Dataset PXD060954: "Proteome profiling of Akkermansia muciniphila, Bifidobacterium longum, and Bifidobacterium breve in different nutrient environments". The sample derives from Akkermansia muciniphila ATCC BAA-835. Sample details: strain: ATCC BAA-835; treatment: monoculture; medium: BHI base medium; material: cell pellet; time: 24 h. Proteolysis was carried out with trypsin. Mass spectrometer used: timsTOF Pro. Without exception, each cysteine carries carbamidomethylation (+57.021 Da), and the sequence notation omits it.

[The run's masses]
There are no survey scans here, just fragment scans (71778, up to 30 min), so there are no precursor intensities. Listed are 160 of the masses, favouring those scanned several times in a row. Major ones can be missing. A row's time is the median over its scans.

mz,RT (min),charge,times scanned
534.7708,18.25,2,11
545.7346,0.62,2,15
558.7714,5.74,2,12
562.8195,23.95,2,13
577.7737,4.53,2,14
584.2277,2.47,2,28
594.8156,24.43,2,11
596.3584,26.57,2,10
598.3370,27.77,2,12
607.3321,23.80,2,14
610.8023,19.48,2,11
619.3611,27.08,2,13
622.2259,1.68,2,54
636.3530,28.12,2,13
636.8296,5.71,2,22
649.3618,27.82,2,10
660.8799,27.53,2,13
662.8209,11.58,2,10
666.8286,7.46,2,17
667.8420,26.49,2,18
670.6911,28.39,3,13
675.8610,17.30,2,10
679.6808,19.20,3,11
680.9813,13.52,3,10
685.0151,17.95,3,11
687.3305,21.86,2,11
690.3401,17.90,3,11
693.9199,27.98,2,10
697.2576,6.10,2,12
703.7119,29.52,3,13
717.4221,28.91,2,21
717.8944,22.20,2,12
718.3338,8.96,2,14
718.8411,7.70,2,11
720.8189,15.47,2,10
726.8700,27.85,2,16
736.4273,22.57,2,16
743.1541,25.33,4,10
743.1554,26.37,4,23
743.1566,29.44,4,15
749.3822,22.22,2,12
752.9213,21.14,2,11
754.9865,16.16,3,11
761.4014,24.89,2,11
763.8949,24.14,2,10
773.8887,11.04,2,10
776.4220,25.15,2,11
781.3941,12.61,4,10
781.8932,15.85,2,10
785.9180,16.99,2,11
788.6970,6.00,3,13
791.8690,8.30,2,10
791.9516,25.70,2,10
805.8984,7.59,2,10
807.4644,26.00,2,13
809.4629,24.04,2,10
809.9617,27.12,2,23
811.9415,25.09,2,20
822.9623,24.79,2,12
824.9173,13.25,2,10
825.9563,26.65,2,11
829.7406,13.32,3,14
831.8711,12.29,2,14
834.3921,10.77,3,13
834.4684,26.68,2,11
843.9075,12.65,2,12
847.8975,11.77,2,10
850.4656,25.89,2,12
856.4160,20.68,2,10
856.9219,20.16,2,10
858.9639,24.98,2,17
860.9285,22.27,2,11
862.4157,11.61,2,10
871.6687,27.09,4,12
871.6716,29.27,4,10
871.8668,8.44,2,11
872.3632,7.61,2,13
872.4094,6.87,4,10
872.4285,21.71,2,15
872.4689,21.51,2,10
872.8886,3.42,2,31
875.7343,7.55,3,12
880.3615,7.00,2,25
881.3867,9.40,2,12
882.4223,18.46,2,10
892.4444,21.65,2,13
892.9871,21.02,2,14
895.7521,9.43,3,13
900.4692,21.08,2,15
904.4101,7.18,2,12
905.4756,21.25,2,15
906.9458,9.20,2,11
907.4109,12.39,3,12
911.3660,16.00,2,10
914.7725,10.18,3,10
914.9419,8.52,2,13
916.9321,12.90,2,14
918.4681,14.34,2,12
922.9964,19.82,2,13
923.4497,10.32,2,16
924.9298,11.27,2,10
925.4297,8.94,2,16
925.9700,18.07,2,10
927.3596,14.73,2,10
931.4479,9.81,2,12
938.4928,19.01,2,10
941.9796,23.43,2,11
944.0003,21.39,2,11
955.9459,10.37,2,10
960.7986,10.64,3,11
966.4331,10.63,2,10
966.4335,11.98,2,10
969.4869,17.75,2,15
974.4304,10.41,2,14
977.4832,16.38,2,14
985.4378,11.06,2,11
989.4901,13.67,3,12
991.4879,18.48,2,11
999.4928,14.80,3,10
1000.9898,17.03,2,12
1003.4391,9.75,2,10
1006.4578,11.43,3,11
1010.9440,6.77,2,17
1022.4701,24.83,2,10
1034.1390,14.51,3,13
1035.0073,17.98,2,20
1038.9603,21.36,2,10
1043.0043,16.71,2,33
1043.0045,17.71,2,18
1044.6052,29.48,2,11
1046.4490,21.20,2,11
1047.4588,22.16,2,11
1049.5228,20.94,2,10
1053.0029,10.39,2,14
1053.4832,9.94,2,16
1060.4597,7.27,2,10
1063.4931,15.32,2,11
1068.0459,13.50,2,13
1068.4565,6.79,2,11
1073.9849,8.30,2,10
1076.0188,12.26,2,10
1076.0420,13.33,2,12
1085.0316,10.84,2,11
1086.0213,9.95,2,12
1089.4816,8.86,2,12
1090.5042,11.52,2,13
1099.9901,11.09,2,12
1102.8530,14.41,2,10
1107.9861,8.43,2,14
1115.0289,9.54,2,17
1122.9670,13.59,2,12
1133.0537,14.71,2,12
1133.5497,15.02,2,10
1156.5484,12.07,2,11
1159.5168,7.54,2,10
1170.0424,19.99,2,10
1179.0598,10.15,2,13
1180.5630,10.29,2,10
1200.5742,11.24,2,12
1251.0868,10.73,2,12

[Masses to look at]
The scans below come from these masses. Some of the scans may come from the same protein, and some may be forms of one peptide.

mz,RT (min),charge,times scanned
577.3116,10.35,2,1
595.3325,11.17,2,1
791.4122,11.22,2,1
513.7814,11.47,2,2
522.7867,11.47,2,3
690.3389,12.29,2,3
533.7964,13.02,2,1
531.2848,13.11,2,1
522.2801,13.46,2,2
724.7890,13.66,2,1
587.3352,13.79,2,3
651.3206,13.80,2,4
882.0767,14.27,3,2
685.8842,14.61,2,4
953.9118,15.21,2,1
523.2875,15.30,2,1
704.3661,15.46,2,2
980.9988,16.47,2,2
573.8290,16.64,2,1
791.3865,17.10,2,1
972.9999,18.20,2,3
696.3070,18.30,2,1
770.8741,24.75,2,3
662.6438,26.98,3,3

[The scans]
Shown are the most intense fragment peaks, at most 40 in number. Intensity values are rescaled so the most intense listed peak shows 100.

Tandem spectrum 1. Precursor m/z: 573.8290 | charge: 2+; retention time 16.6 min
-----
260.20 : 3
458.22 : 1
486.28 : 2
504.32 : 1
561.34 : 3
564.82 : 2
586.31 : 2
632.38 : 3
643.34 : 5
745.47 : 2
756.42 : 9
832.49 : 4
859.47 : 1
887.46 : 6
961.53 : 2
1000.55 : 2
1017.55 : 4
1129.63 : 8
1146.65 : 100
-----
Ranking:
#1 KGESIAGLMLK: 99%
Peaks accounted for:
- 1146.65: precursor
- 756.42: b8
- 887.46: b9
- 643.34: b7
- 832.49: y8
- 561.34: y5
- 632.38: y6
- 260.20: y2
- 1000.55: b10
- 961.53: y9
- 586.31: b6
- 564.82: precursor-H2O++
- 745.47: y7
- 504.32: y4
- 859.47: a9

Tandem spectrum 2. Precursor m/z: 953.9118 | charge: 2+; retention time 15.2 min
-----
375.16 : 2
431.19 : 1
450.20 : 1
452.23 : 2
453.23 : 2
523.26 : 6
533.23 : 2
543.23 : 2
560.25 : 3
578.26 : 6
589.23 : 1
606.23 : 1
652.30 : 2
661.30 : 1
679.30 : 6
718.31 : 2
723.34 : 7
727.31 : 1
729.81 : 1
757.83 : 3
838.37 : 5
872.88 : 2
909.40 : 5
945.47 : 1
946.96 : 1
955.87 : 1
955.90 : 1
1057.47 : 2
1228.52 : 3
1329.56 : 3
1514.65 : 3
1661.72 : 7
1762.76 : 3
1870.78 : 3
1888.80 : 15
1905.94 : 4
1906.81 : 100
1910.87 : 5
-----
Ranking:
#1 GSTFGQTGDFADAEANYR: 99%
Peaks accounted for:
- 1906.81: precursor
- 723.34: y6
- 1661.72: y15
- 679.30: b7
- 523.26: y4
- 578.26: b6
- 838.37: y7
- 909.40: y8
- 560.25: b6-H2O
- 1514.65: y14
- 757.83: y14++
- 1228.52: y11
- 1329.56: y12
- 1762.76: y16
- 652.30: y5
- 718.31: b8-H2O
- 375.16: b4-H2O
- 452.23: y3
- 872.88: y16-H2O++
- 450.20: b5
- 661.30: b7-H2O

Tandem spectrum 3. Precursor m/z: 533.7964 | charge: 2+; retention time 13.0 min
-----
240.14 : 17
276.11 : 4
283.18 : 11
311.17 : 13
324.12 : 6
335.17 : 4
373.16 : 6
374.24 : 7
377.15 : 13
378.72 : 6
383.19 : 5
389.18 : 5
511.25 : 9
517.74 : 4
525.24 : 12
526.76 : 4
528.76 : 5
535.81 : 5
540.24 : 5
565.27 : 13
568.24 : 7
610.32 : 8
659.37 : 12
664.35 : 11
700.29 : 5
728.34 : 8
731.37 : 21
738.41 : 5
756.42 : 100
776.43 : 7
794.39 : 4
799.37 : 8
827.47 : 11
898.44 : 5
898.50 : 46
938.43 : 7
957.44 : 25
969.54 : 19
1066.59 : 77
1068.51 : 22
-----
Ranking:
#1 PAAAPAVDQVK: 99%
Peaks accounted for:
- 756.42: y7
- 1066.59: precursor
- 898.50: y9
- 969.54: y10
- 240.14: b3
- 311.17: b4
- 659.37: y6
- 827.47: y8
- 283.18: a4
- 511.25: internal-PAVDQ
- 374.24: y3
- 378.72: y7++
- 383.19: internal-PAVD
- 738.41: y7-H2O

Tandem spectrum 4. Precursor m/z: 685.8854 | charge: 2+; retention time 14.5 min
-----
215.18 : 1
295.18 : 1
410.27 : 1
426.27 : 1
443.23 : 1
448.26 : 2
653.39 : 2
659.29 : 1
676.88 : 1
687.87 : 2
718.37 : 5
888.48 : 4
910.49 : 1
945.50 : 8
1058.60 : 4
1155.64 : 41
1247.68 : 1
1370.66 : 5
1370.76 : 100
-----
Ranking:
#1 SKPLGGLTLEEAR: 90%
Peaks accounted for:
- 1370.76: precursor
- 1155.64: y11
- 945.50: y9
- 718.37: y6
- 1058.60: y10
- 888.48: y8
- 653.39: b7
- 676.88: precursor-H2O++
- 295.18: b3-H2O
- 426.27: b4

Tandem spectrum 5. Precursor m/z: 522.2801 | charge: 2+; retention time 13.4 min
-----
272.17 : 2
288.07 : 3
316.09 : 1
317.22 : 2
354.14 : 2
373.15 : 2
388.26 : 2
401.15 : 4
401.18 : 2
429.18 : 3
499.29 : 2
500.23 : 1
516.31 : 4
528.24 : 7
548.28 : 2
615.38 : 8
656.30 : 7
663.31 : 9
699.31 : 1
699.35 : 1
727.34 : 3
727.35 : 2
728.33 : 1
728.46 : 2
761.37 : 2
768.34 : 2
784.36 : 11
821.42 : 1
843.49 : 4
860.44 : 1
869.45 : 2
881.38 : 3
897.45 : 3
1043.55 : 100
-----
Ranking:
#1 M(+15.99)AD(-18.01)IVQAGLK: 65%
Peaks accounted for:
- 1043.55: precursor
- 784.36: b8
- 615.38: y6
- 656.30: b6
- 528.24: b5
- 516.31: y5
- 897.45: b9
- 727.34: b7
- 429.18: b4
- 317.22: y3
- 499.29: y5-NH3
- 869.45: a9
- 388.26: y4
- 728.46: y7
- 401.18: a4
- 699.35: a7
- 316.09: b3

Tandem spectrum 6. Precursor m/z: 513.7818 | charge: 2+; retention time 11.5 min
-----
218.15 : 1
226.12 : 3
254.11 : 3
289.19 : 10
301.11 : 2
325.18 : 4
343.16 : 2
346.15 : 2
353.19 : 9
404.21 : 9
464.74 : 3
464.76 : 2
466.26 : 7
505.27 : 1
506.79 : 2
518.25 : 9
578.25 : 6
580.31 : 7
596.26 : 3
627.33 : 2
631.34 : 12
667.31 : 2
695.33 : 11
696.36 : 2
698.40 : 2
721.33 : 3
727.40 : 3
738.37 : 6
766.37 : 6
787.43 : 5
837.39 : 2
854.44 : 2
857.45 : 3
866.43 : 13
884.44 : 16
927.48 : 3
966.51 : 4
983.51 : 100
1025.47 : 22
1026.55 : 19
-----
Ranking:
#1 AVS(-18.01)GVLNDAAK: 85%
Peaks accounted for:
- 1026.55: precursor
- 631.34: y6
- 289.19: y3
- 404.21: y4
- 518.25: y5
- 738.37: b8
- 787.43: y8
- 218.15: y2
- 505.27: precursor-NH3++

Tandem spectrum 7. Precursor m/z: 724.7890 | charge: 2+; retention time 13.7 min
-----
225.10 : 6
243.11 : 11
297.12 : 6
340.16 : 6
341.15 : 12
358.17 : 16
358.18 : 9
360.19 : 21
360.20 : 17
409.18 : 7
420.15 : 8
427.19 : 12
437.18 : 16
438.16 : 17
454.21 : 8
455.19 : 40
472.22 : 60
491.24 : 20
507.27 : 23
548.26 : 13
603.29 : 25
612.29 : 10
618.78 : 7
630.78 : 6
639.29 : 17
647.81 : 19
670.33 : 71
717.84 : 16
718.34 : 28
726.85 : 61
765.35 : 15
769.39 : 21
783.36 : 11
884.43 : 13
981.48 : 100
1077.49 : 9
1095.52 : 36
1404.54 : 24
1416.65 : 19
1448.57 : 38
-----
Ranking: none found

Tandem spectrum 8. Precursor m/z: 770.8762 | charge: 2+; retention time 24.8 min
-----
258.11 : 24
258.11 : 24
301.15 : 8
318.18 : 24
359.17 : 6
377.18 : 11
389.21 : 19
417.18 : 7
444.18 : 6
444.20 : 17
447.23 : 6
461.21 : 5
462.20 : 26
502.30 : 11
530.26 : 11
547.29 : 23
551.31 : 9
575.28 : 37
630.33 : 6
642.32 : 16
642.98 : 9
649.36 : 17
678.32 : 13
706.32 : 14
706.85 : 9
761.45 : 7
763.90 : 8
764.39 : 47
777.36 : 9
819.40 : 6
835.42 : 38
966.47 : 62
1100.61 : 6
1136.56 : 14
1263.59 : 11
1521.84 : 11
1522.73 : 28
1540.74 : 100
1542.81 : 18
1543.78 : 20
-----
Ranking:
#1 AGEFGLMADFLAGNK: 99%
Peaks accounted for:
- 1540.74: precursor
- 966.47: y9
- 764.39: y7
- 835.42: y8
- 575.28: b6
- 462.20: b5
- 258.11: b3
- 547.29: a6
- 389.21: y4
- 649.36: y6
- 642.32: y12++
- 706.32: b7
- 1136.56: y11
- 678.32: a7
- 502.30: y5
- 777.36: b8
- 706.85: y13++
- 301.15: y3-NH3
- 444.18: b5-H2O

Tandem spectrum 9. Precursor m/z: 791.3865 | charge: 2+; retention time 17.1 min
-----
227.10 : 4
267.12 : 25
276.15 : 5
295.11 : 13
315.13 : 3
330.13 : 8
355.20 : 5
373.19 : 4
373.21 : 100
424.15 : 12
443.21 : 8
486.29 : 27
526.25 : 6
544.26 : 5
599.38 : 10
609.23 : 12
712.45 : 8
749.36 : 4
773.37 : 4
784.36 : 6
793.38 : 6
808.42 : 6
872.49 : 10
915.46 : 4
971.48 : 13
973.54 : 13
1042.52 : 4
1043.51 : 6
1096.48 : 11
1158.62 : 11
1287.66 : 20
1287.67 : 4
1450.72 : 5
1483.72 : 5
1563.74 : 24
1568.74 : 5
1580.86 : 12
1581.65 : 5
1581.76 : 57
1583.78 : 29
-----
Ranking:
#1 MYEGQTCLIIPEK: 99%
Peaks accounted for:
- 373.21: y3
- 1581.76: precursor
- 486.29: y4
- 267.12: a2
- 1287.66: y11
- 973.54: y8
- 295.11: b2
- 609.23: b5
- 424.15: b3
- 1096.48: b9
- 1158.62: y10
- 599.38: y5
- 872.49: y7
- 712.45: y6
- 1450.72: y12
- 355.20: y3-H2O
- 276.15: y2
- 227.10: internal-PE

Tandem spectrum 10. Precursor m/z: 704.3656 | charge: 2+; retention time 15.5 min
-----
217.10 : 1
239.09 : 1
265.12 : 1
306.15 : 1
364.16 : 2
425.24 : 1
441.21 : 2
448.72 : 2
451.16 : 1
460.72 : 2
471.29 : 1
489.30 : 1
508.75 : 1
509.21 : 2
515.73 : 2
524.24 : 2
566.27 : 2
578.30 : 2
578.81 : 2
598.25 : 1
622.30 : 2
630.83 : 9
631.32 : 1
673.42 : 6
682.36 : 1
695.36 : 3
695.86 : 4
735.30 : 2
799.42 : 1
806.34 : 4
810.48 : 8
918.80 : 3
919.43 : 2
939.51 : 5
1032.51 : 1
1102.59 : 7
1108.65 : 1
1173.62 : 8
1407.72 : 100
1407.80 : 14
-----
Ranking:
#1 FSAYEHALQTLK: 99%
Peaks accounted for:
- 1407.72: precursor
- 630.83: y11++
- 810.48: y7
- 1173.62: y10
- 1102.59: y9
- 673.42: y6
- 939.51: y8
- 695.86: precursor-H2O++ M+1
- 806.34: b7
- 695.36: precursor-H2O++
- 919.43: b8
- 515.73: b9-NH3++
- 735.30: b6
- 524.24: b9++
- 622.30: b11-H2O++
- 578.30: y10-H2O++
- 471.29: y4-H2O
- 598.25: b5
- 217.10: b2-H2O
- 489.30: y4
- 306.15: b3
- 631.32: b11++

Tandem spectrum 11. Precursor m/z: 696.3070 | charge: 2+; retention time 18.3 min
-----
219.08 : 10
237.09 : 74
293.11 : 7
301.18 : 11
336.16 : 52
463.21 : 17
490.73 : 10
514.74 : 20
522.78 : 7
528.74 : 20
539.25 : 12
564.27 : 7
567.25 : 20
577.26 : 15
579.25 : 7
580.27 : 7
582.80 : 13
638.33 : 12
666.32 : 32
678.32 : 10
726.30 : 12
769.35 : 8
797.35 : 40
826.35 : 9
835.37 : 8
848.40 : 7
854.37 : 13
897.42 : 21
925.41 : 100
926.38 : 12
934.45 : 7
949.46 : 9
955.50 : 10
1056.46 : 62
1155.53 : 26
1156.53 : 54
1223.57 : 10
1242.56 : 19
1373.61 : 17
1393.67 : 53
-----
Ranking:
#1 AGVSDHVMGAMVSM: 99%
Peaks accounted for:
- 925.41: b10
- 237.09: y2
- 1056.46: b11
- 336.16: y3
- 797.35: b8
- 666.32: b7
- 1155.53: b12
- 897.42: a10
- 528.74: b11++
- 567.25: b6
- 1242.56: b13
- 463.21: b10++
- 854.37: b9
- 539.25: a6
- 638.33: a7
- 726.30: y7
- 219.08: y2-H2O

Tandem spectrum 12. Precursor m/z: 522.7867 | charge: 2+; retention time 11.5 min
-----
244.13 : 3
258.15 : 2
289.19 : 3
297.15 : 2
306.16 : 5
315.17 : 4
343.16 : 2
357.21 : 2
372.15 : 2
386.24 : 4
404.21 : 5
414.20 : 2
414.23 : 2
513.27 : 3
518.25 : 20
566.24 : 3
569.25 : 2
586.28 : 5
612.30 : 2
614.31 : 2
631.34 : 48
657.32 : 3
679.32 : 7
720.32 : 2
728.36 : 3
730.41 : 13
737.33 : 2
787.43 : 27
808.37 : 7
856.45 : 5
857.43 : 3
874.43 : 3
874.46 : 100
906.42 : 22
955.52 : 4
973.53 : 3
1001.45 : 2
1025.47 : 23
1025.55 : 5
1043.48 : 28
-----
Compared with scan 6, this peptide measures about 18.01 Da heavier. Shared peaks include scan 6's y3, y4, y5, y6 and y8.
Ranking:
#1 AVSGVLNDAAK: 99%
Peaks accounted for:
- 874.46: y9
- 631.34: y6
- 787.43: y8
- 518.25: y5
- 730.41: y7
- 404.21: y4
- 856.45: y9-H2O
- 315.17: b4
- 386.24: a5
- 955.52: y10-H2O
- 973.53: y10
- 289.19: y3
- 857.43: y9-NH3
- 244.13: internal-VSG
- 258.15: b3
- 343.16: internal-LND
- 414.23: b5
- 372.15: internal-NDAA
- 297.15: b4-H2O
- 614.31: y6-NH3
- 414.20: internal-LNDA
Looks chimeric with: HPEIMEMR, 2+, precursor 521.74. Ions: y2 306.16, y4 566.24, y5 679.32, b6 737.33, y6 808.37

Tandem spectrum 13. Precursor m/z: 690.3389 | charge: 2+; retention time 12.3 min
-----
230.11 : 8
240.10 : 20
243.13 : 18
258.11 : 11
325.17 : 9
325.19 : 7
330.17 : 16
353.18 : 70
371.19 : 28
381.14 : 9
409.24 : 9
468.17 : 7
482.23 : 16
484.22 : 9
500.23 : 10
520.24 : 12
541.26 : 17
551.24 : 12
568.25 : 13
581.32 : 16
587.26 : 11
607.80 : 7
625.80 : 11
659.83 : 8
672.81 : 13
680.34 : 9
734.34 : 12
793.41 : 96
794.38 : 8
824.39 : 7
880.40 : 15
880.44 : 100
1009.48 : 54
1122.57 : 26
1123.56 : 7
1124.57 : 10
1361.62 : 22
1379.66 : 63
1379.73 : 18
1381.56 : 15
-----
Ranking:
#1 EQLESPDTAYVK: 99%
Peaks accounted for:
- 880.44: y8
- 793.41: y7
- 353.18: b3-H2O
- 1009.48: y9
- 371.19: b3
- 1122.57: y10
- 240.10: b2-H2O
- 243.13: internal-LE
- 330.17: internal-LES
- 482.23: b4-H2O
- 581.32: y5
- 258.11: b2
- 587.26: b5
- 500.23: b4
- 409.24: y3
- 230.11: a2

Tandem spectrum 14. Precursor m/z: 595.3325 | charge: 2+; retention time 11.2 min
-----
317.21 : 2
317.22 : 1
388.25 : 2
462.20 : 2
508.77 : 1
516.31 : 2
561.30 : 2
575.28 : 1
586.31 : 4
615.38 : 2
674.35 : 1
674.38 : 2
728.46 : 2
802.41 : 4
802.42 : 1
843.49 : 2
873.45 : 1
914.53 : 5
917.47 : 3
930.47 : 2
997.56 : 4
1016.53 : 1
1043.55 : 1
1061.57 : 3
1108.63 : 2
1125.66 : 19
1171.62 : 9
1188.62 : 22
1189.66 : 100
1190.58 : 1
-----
Ranking:
#1 KM(+15.99)ADIVQAGLK: 99%
Peaks accounted for:
- 1189.66: precursor
- 914.53: y9
- 802.41: b7
- 997.56: y10-CH4SO
- 1061.57: y10
- 843.49: y8
- 388.25: y4
- 516.31: y5
- 930.47: b9
- 615.38: y6
- 462.20: b4
- 728.46: y7
- 674.35: b6
- 575.28: b5
- 873.45: b8
- 1043.55: b10
- 317.22: y3

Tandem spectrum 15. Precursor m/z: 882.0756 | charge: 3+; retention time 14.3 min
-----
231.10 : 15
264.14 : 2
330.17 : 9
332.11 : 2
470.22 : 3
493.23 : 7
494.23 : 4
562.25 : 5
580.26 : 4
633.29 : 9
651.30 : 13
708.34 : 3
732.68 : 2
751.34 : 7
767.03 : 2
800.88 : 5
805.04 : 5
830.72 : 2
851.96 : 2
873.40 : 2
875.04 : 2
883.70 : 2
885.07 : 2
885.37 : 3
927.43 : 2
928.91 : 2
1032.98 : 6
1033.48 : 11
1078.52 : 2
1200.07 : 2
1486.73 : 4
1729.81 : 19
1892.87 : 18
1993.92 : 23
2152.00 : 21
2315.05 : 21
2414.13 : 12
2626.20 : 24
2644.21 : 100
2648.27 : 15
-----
Ranking:
#1 TEVYSATYENNNIVAEHYSGPGTK: 90%
Peaks accounted for:
- 2644.21: precursor
- 1993.92: y18
- 2315.05: y21
- 2152.00: y20
- 1729.81: y16
- 1892.87: y17
- 231.10: b2
- 651.30: b6
- 2414.13: y22
- 1033.48: y19++ M+1
- 633.29: b6-H2O
- 330.17: b3
- 493.23: b4
- 1032.98: y19++
- 562.25: b5-H2O
- 800.88: y15++
- 580.26: b5
- 1486.73: y14

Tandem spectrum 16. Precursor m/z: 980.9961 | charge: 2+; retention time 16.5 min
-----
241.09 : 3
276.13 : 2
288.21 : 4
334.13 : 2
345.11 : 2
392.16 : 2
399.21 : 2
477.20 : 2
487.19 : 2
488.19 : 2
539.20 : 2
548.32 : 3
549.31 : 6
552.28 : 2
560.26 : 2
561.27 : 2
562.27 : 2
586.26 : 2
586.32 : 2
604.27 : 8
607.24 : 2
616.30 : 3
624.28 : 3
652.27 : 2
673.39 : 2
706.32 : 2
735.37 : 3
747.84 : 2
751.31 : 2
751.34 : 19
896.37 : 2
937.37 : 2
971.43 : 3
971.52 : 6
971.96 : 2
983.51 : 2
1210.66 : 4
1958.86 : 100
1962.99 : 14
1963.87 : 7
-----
Ranking:
#1 VSM(+15.99)AAGAFPSNAPAVASAAVR: 40%
Peaks accounted for:
- 751.34: b8
- 604.27: b7
- 1210.66: y13
- 586.26: b7-H2O
- 673.39: y7

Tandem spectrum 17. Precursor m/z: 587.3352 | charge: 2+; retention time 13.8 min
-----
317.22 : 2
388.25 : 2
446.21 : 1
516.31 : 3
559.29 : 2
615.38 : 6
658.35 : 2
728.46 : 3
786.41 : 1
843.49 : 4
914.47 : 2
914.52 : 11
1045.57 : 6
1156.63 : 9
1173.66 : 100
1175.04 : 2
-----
Against scan 14, the neutral mass is about 15.99 Da lighter. The peaks in common include scan 14's y3, y4, y5, y6, y7, y8 and y9. Moved by the same mass: scan 14's b4 to 446.21, b5 to 559.29, b6 to 658.35, b7 to 786.41, b9 to 914.47.
Ranking:
#1 KMADIVQAGLK: 99%
Peaks accounted for:
- 1173.66: precursor
- 914.52: y9
- 1045.57: y10
- 615.38: y6
- 843.49: y8
- 728.46: y7
- 516.31: y5
- 914.47: b9
- 658.35: b6
- 388.25: y4
- 559.29: b5
- 317.22: y3
- 446.21: b4
- 786.41: b7

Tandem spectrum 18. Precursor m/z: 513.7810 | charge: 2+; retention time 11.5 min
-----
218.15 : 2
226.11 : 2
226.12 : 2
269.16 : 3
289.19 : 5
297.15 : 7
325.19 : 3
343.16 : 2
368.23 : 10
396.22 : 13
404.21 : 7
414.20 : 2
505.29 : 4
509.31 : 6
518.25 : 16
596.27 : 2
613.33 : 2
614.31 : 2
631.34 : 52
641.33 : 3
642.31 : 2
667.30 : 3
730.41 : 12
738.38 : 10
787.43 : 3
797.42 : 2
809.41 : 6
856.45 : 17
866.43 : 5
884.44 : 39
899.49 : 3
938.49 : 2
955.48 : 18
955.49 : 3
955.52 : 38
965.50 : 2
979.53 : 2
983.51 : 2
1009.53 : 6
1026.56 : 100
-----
Same precursor as scan 6 and at about the same time. Recurring here: scan 6's b8, y2, y3, y4, y5, y6 and y8.
Ranking:
#1 AVS(-18.01)GVLNDAAK: 90%
Peaks accounted for:
- 1026.56: precursor
- 631.34: y6
- 955.52: y10
- 856.45: y9
- 518.25: y5
- 396.22: b5
- 730.41: y7
- 368.23: a5
- 738.38: b8
- 297.15: b4
- 404.21: y4
- 509.31: b6
- 809.41: b9
- 289.19: y3
- 787.43: y8
- 269.16: a4
- 325.19: internal-VS(-18.01)GV
- 218.15: y2
- 938.49: y10-NH3
- 226.12: internal-VS(-18.01)G
- 343.16: internal-LND
- 614.31: y6-NH3
- 613.33: y6-H2O
- 414.20: internal-LNDA

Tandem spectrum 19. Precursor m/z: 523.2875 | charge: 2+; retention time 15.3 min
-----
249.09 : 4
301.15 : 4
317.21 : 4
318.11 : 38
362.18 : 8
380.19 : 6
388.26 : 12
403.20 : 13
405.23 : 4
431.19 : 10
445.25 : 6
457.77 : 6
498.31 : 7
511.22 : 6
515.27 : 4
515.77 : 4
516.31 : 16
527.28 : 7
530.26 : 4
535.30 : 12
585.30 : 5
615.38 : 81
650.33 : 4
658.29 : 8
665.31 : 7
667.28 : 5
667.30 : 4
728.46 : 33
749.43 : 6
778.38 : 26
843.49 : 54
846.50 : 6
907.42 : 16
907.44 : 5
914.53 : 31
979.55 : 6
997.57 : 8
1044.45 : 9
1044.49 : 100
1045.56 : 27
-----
Relative to scan 17, this peptide measures about 128.10 Da lighter. Shared peaks include scan 17's y3, y4, y5, y6, y7, y8 and y9. Moved by the same mass: scan 17's b4 to 318.11 (b3 here), b5 to 431.19 (b4 here), b6 to 530.26 (b5 here).
Ranking:
#1 MADIVQAGLK: 99%
Peaks accounted for:
- 615.38: y6
- 843.49: y8
- 318.11: b3
- 728.46: y7
- 914.53: y9
- 516.31: y5
- 403.20: a4
- 388.26: y4
- 431.19: b4
- 457.77: y9++
- 317.21: y3
- 530.26: b5

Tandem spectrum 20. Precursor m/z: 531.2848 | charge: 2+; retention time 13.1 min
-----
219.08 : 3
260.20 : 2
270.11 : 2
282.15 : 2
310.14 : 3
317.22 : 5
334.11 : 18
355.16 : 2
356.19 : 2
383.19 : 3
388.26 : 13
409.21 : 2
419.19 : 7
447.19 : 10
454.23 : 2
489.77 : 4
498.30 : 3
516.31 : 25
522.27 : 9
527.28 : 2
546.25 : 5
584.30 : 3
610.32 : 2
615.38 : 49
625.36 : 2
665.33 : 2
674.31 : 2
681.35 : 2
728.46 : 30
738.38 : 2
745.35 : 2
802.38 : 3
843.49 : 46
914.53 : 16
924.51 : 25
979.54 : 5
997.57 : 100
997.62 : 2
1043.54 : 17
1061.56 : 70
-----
Compared with scan 19, the neutral mass is about 15.99 Da heavier. The peaks in common include scan 19's y3, y4, y5, y6, y7, y8 and y9. Shifted by that mass: that scan's b3 to 334.11, b4 to 447.19, b5 to 546.25.
Ranking:
#1 M(+15.99)ADIVQAGLK: 99%
Peaks accounted for:
- 1061.56: precursor
- 615.38: y6
- 843.49: y8
- 728.46: y7
- 516.31: y5
- 334.11: b3
- 914.53: y9
- 388.26: y4
- 447.19: b4
- 522.27: precursor-H2O++
- 419.19: a4
- 317.22: y3
- 546.25: b5
- 219.08: b2
- 383.19: b4-CH4SO
- 802.38: b8
- 356.19: internal-VQAG
- 738.38: b8-CH4SO
- 270.11: b3-CH4SO
- 260.20: y2
- 610.32: b6-CH4SO
- 681.35: b7-CH4SO
- 745.35: b7
- 674.31: b6

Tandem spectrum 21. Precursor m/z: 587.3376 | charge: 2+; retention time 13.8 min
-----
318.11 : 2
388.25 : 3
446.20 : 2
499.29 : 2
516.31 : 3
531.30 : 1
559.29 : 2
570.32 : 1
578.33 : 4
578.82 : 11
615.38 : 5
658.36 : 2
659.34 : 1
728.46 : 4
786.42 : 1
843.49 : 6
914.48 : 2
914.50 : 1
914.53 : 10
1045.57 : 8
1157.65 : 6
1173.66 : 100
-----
Same precursor as scan 17 and at about the same time. Shared peaks include scan 17's b9, y4, y5, y6, y7, y8, y9 and y10.
Ranking:
#1 KMADIVQAGLK: 99%
Peaks accounted for:
- 1173.66: precursor
- 578.82: precursor-NH3++
- 914.53: y9
- 1045.57: y10
- 843.49: y8
- 615.38: y6
- 578.33: precursor-H2O++
- 728.46: y7
- 388.25: y4
- 516.31: y5
- 559.29: b5
- 318.11: internal-MAD
- 914.48: b9
- 446.20: b4
- 499.29: y5-NH3
- 658.36: b6
- 786.42: b7

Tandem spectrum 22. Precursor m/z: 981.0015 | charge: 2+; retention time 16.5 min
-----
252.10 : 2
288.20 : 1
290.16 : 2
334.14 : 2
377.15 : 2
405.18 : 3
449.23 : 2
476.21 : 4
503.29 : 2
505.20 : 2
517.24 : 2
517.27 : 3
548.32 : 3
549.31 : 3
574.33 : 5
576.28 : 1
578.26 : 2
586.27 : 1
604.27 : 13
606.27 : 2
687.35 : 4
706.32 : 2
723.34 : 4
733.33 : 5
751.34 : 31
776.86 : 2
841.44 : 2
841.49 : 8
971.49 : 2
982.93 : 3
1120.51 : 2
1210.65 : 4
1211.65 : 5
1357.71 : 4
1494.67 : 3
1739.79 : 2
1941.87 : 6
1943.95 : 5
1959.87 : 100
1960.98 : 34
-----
Ranking:
#1 VSM(+15.99)AAGAFPSNAPAVASAAVR: 90%
Peaks accounted for:
- 1960.98: precursor
- 751.34: b8
- 604.27: b7
- 841.49: y9
- 574.33: y6
- 733.33: b8-H2O
- 1211.65: y13 M+1
- 687.35: b8-CH4SO
- 723.34: a8
- 476.21: b5
- 1210.65: y13
- 1357.71: y14
- 405.18: b4
- 503.29: y5
- 334.14: b3
- 1120.51: b12
- 377.15: internal-SM(+15.99)AA
- 576.28: a7
- 586.27: b7-H2O

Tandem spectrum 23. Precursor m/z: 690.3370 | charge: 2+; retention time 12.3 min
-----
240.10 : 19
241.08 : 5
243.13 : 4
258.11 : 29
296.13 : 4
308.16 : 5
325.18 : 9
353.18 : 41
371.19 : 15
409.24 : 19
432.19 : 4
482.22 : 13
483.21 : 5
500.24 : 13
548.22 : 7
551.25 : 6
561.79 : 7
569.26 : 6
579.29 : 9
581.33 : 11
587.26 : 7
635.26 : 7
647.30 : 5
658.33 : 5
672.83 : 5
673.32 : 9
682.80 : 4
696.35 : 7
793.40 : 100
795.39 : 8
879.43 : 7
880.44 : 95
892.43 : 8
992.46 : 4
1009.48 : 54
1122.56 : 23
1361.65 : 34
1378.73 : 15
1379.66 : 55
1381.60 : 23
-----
The same precursor as scan 13 and at about the same time. Shared peaks include scan 13's b4, b5, y3, y5, y7, y8, y9 and y10.
Ranking:
#1 EQLESPDTAYVK: 99%
Peaks accounted for:
- 793.40: y7
- 880.44: y8
- 1379.66: precursor
- 1009.48: y9
- 353.18: b3-H2O
- 258.11: b2
- 1122.56: y10
- 240.10: b2-H2O
- 409.24: y3
- 371.19: b3
- 500.24: b4
- 482.22: b4-H2O
- 581.33: y5
- 561.79: y10++
- 696.35: y6
- 587.26: b5
- 569.26: b5-H2O
- 483.21: b4-NH3
- 241.08: b2-NH3
- 992.46: y9-NH3
- 243.13: internal-LE

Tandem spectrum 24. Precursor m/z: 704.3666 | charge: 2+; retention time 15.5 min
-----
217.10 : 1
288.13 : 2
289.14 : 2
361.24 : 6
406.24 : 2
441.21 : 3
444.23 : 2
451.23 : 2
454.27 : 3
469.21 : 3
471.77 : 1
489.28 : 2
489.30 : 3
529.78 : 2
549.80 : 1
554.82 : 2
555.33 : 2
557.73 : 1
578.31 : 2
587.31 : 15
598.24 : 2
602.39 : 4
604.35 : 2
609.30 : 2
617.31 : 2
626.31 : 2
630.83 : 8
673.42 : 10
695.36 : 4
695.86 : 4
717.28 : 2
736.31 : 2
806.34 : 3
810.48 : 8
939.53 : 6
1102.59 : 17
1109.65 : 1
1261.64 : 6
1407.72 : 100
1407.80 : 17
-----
The same precursor as scan 10 and at about the same time. Recurring here: that scan's b5, b7, y4, y6, y7, y8, y9 and y11++.
Ranking:
#1 FSAYEHALQTLK: 99%
Peaks accounted for:
- 1407.72: precursor
- 1102.59: y9
- 587.31: y10++
- 673.42: y6
- 810.48: y7
- 630.83: y11++
- 939.53: y8
- 361.24: y3
- 695.86: precursor-NH3++
- 602.39: y5
- 695.36: precursor-H2O++
- 806.34: b7
- 441.21: a4
- 469.21: b4
- 489.30: y4
- 578.31: y10-H2O++
- 598.24: b5
- 451.23: internal-EHAL
- 288.13: b3-H2O
- 217.10: b2-H2O

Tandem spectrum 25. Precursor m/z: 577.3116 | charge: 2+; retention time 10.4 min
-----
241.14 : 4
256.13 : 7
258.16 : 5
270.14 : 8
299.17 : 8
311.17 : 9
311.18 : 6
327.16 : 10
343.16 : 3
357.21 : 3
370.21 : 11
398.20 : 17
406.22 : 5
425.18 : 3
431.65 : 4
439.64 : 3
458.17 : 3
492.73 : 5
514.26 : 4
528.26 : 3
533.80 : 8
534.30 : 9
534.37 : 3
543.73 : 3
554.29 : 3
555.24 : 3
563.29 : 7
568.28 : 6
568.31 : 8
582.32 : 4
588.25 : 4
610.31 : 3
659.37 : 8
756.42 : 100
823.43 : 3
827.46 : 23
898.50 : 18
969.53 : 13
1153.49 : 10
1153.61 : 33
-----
Compared with scan 3, the neutral mass is about 87.03 Da heavier. The peaks in common include scan 3's y6, y7, y8, y9 and y10. Moved by the same mass: that scan's b3 to 327.16 (b4 here), b4 to 398.20 (b5 here).
Ranking:
#1 SPAAAPAVDQVK: 99%
Peaks accounted for:
- 756.42: y7
- 827.46: y8
- 898.50: y9
- 398.20: b5
- 969.53: y10
- 370.21: y7-NH3++
- 327.16: b4
- 534.30: y11++ M+1
- 568.31: precursor-H2O++
- 659.37: y6
- 533.80: y11++
- 256.13: b3
- 343.16: internal-VDQ
- 357.21: y3-NH3

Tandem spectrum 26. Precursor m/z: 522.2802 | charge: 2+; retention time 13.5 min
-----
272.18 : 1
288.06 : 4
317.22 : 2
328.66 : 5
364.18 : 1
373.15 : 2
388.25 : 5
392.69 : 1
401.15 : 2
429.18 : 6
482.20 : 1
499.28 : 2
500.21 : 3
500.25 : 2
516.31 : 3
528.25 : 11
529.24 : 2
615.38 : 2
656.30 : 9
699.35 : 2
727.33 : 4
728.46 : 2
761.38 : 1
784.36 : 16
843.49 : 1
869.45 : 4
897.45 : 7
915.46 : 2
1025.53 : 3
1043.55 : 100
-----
Compared with scan 20, the neutral mass is about 18.01 Da lighter. Recurring here: that scan's y3, y4, y5, y6 and y7. Moved by the same mass: that scan's b4 to 429.18, b5 to 528.25, b6 to 656.30, b7 to 727.33, b8 to 784.36.
Ranking:
#1 M(+15.99)AD(-18.01)IVQAGLK: 75%
Peaks accounted for:
- 1043.55: precursor
- 784.36: b8
- 528.25: b5
- 656.30: b6
- 897.45: b9
- 429.18: b4
- 388.25: y4
- 869.45: a9
- 727.33: b7
- 516.31: y5
- 317.22: y3
- 615.38: y6
- 728.46: y7
- 500.25: a5
- 499.28: y5-NH3
- 699.35: a7

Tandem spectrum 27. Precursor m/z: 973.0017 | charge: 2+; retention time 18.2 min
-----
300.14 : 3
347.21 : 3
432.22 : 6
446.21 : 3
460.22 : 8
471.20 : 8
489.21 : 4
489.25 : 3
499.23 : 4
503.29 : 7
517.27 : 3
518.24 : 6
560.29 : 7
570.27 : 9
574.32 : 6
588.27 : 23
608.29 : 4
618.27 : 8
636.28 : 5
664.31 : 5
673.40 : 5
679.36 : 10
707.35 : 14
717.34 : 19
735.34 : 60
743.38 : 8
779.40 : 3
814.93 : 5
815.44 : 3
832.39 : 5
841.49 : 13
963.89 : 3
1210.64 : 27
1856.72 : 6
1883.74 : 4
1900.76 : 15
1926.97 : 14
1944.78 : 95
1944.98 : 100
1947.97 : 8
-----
Relative to scan 22, the neutral mass is about 16.00 Da lighter. Shared peaks include scan 22's y5, y6, y9 and y13. Shifted by that mass: scan 22's b7 to 588.27, b8 to 735.34.
Ranking:
#1 VSMAAGAFPSNAPAVASAAVR: 90%
Peaks accounted for:
- 1944.98: precursor
- 735.34: b8
- 1210.64: y13
- 588.27: b7
- 717.34: b8-H2O
- 707.35: a8
- 841.49: y9
- 679.36: y14++
- 570.27: b7-H2O
- 743.38: y16++
- 460.22: b5
- 560.29: a7
- 503.29: y5
- 432.22: a5
- 574.32: y6
- 673.40: y7
- 832.39: b9
- 499.23: b6-H2O

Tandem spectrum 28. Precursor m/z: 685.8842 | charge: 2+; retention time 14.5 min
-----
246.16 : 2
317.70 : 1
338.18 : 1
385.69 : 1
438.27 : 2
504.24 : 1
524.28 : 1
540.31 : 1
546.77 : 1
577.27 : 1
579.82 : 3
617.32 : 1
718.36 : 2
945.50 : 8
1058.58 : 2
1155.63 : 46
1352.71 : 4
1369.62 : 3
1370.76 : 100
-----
Same precursor as scan 4 and at about the same time. The peaks in common include scan 4's y9, y10 and y11.
Ranking:
#1 SKPLGGLTLEEAR: 99%
Peaks accounted for:
- 1370.76: precursor
- 1155.63: y11
- 945.50: y9
- 246.16: y2
- 1058.58: y10
- 438.27: internal-PLGGL
- 540.31: b6
- 504.24: y4
- 617.32: y5

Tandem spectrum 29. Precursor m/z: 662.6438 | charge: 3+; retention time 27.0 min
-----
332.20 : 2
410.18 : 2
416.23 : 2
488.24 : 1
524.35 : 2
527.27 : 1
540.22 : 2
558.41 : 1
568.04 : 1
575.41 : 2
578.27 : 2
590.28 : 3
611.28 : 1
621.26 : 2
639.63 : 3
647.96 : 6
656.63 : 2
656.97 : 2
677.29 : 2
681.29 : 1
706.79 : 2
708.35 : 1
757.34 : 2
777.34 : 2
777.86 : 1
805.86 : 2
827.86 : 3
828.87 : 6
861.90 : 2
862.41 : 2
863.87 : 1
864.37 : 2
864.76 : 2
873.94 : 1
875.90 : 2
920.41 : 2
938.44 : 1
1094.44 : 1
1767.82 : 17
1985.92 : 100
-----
Ranking: none found

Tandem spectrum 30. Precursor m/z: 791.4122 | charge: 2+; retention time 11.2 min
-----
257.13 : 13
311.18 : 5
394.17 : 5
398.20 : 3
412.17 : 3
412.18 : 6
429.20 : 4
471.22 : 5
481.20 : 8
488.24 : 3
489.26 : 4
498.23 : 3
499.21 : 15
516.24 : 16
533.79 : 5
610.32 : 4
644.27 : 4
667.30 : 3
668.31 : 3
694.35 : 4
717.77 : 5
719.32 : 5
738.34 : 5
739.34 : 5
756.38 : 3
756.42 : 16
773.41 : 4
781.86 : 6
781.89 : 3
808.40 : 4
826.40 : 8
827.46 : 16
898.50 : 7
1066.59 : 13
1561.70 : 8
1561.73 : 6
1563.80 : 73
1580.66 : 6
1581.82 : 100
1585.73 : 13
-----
Relative to scan 25, this peptide measures about 428.20 Da heavier. The peaks in common include that scan's y7, y8, y9 and y11++. Moved by the same mass: scan 25's b5 to 826.40 (b9 here).
Ranking:
#1 QQTASPAAAPAVDQVK: 90%
Peaks accounted for:
- 1581.82: precursor
- 516.24: b5
- 756.42: y7
- 827.46: y8
- 499.21: b5-NH3
- 257.13: b2
- 1066.59: y11
- 826.40: b9
- 898.50: y9
- 412.18: b4-NH3
- 738.34: b8-NH3
- 533.79: y11++
- 429.20: b4
- 610.32: internal-PAVDQV
- 808.40: b9-H2O
- 489.26: y4
- 498.23: b5-H2O
- 667.30: b7-NH3
- 488.24: a5

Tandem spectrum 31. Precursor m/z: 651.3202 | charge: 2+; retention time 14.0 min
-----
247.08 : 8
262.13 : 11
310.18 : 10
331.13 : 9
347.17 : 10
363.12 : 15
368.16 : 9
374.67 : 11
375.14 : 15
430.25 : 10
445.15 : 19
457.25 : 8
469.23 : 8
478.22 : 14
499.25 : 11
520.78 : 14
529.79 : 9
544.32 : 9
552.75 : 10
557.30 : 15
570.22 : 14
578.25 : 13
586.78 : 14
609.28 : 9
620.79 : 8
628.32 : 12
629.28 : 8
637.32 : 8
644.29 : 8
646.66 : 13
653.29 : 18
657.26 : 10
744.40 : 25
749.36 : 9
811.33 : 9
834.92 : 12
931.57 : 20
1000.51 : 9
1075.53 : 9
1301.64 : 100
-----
Ranking:
#1 DEEALPHISYK: 90%
Peaks accounted for:
- 1301.64: precursor
- 744.40: y6
- 445.15: b4
- 520.78: y9-NH3++
- 310.18: y2

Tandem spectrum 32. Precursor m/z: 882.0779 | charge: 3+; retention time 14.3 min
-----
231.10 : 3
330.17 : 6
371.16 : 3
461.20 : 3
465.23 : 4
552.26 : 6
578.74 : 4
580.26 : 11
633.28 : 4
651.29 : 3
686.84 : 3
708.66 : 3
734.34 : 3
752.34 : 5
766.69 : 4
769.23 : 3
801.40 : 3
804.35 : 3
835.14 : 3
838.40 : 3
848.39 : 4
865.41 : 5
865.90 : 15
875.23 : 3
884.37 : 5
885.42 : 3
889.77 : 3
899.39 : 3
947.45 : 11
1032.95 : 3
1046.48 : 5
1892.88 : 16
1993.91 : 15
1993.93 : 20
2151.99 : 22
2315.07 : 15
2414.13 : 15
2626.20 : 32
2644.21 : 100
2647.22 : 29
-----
The same precursor as scan 15 and at about the same time. The peaks in common include scan 15's b3, b5, b6, y17, y18, y20, y21 and y22.
Ranking:
#1 TEVYSATYENNNIVAEHYSGPGTK: 90%
Peaks accounted for:
- 2644.21: precursor
- 2151.99: y20
- 1993.93: y18
- 1892.88: y17
- 2315.07: y21
- 2414.13: y22
- 580.26: b5
- 330.17: b3
- 865.41: y16++
- 752.34: b7
- 1046.48: y10
- 633.28: b6-H2O
- 848.39: y23+++
- 651.29: b6
- 231.10: b2
- 734.34: b7-H2O
- 686.84: y13++

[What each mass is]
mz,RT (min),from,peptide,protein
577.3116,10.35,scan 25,SPAAAPAVDQVK,Uncharacterized protein (B2UKW1)
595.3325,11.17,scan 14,KM(+15.99)ADIVQAGLK,Uncharacterized protein (B2UKW1)
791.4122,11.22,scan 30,QQTASPAAAPAVDQVK,Uncharacterized protein (B2UKW1)
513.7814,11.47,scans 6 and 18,AVS(-18.01)GVLNDAAK,Uncharacterized protein (B2UKW1)
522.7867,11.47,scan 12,AVSGVLNDAAK,Uncharacterized protein (B2UKW1)
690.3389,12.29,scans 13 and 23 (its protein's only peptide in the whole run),EQLESPDTAYVK,Uncharacterized protein (B2UR69) (rests on one peptide)
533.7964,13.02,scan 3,PAAAPAVDQVK,Uncharacterized protein (B2UKW1)
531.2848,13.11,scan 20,M(+15.99)ADIVQAGLK,Uncharacterized protein (B2UKW1)
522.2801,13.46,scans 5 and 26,M(+15.99)AD(-18.01)IVQAGLK (uncertain),"Uncharacterized protein (B2UKW1), if the peptide is right"
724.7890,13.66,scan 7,unknown,-
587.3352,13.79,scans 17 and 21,KMADIVQAGLK,Uncharacterized protein (B2UKW1)
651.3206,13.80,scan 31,DEEALPHISYK,Binding-protein-dependent transport systems inner membrane component (B2UN57)
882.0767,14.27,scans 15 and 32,TEVYSATYENNNIVAEHYSGPGTK,Binding-protein-dependent transport systems inner membrane component (B2UN57)
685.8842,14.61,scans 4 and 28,SKPLGGLTLEEAR,TraB/GumN family protein (B2UKW9)
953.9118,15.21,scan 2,GSTFGQTGDFADAEANYR,Binding-protein-dependent transport systems inner membrane component (B2UN57)
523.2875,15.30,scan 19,MADIVQAGLK,Uncharacterized protein (B2UKW1)
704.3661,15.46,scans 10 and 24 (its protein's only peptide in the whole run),FSAYEHALQTLK,Glutamyl-tRNA synthetase class Ic (B2UL40) (rests on one peptide)
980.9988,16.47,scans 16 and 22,VSM(+15.99)AAGAFPSNAPAVASAAVR,Uncharacterized protein (B2UKW1)
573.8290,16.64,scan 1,KGESIAGLMLK,TraB/GumN family protein (B2UKW9)
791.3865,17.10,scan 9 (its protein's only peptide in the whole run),MYEGQTCLIIPEK,Uncharacterized protein (B2URA9) (rests on one peptide)
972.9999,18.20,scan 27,VSMAAGAFPSNAPAVASAAVR,Uncharacterized protein (B2UKW1)
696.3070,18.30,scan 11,AGVSDHVMGAMVSM,Uncharacterized protein (B2UKW1)
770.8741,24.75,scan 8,AGEFGLMADFLAGNK,TraB/GumN family protein (B2UKW9)
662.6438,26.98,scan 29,unknown,-

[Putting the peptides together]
- Scans 1, 4, 8 and 28: 3 peptides of TraB/GumN family protein (Amuc_1419, B2UKW9). These scans cover residues 123-135, 203-213 and 228-242 of its 334 residues.
- Scans 2, 15, 31 and 32: 3 peptides of Binding-protein-dependent transport systems inner membrane component (Amuc_1854, B2UN57). These scans cover residues 152-169, 231-241 and 259-282 of its 535 residues.
- Scans 3, 6, 11, 12, 14, 17, 18, 19, 20, 21, 22, 25, 27 and 30: 8 peptides of Uncharacterized protein (Amuc_1411, B2UKW1). These scans cover residues 27-42, 53-63 and 71-113 of its 224 residues. Scans 5, 16 and 26 may belong here too.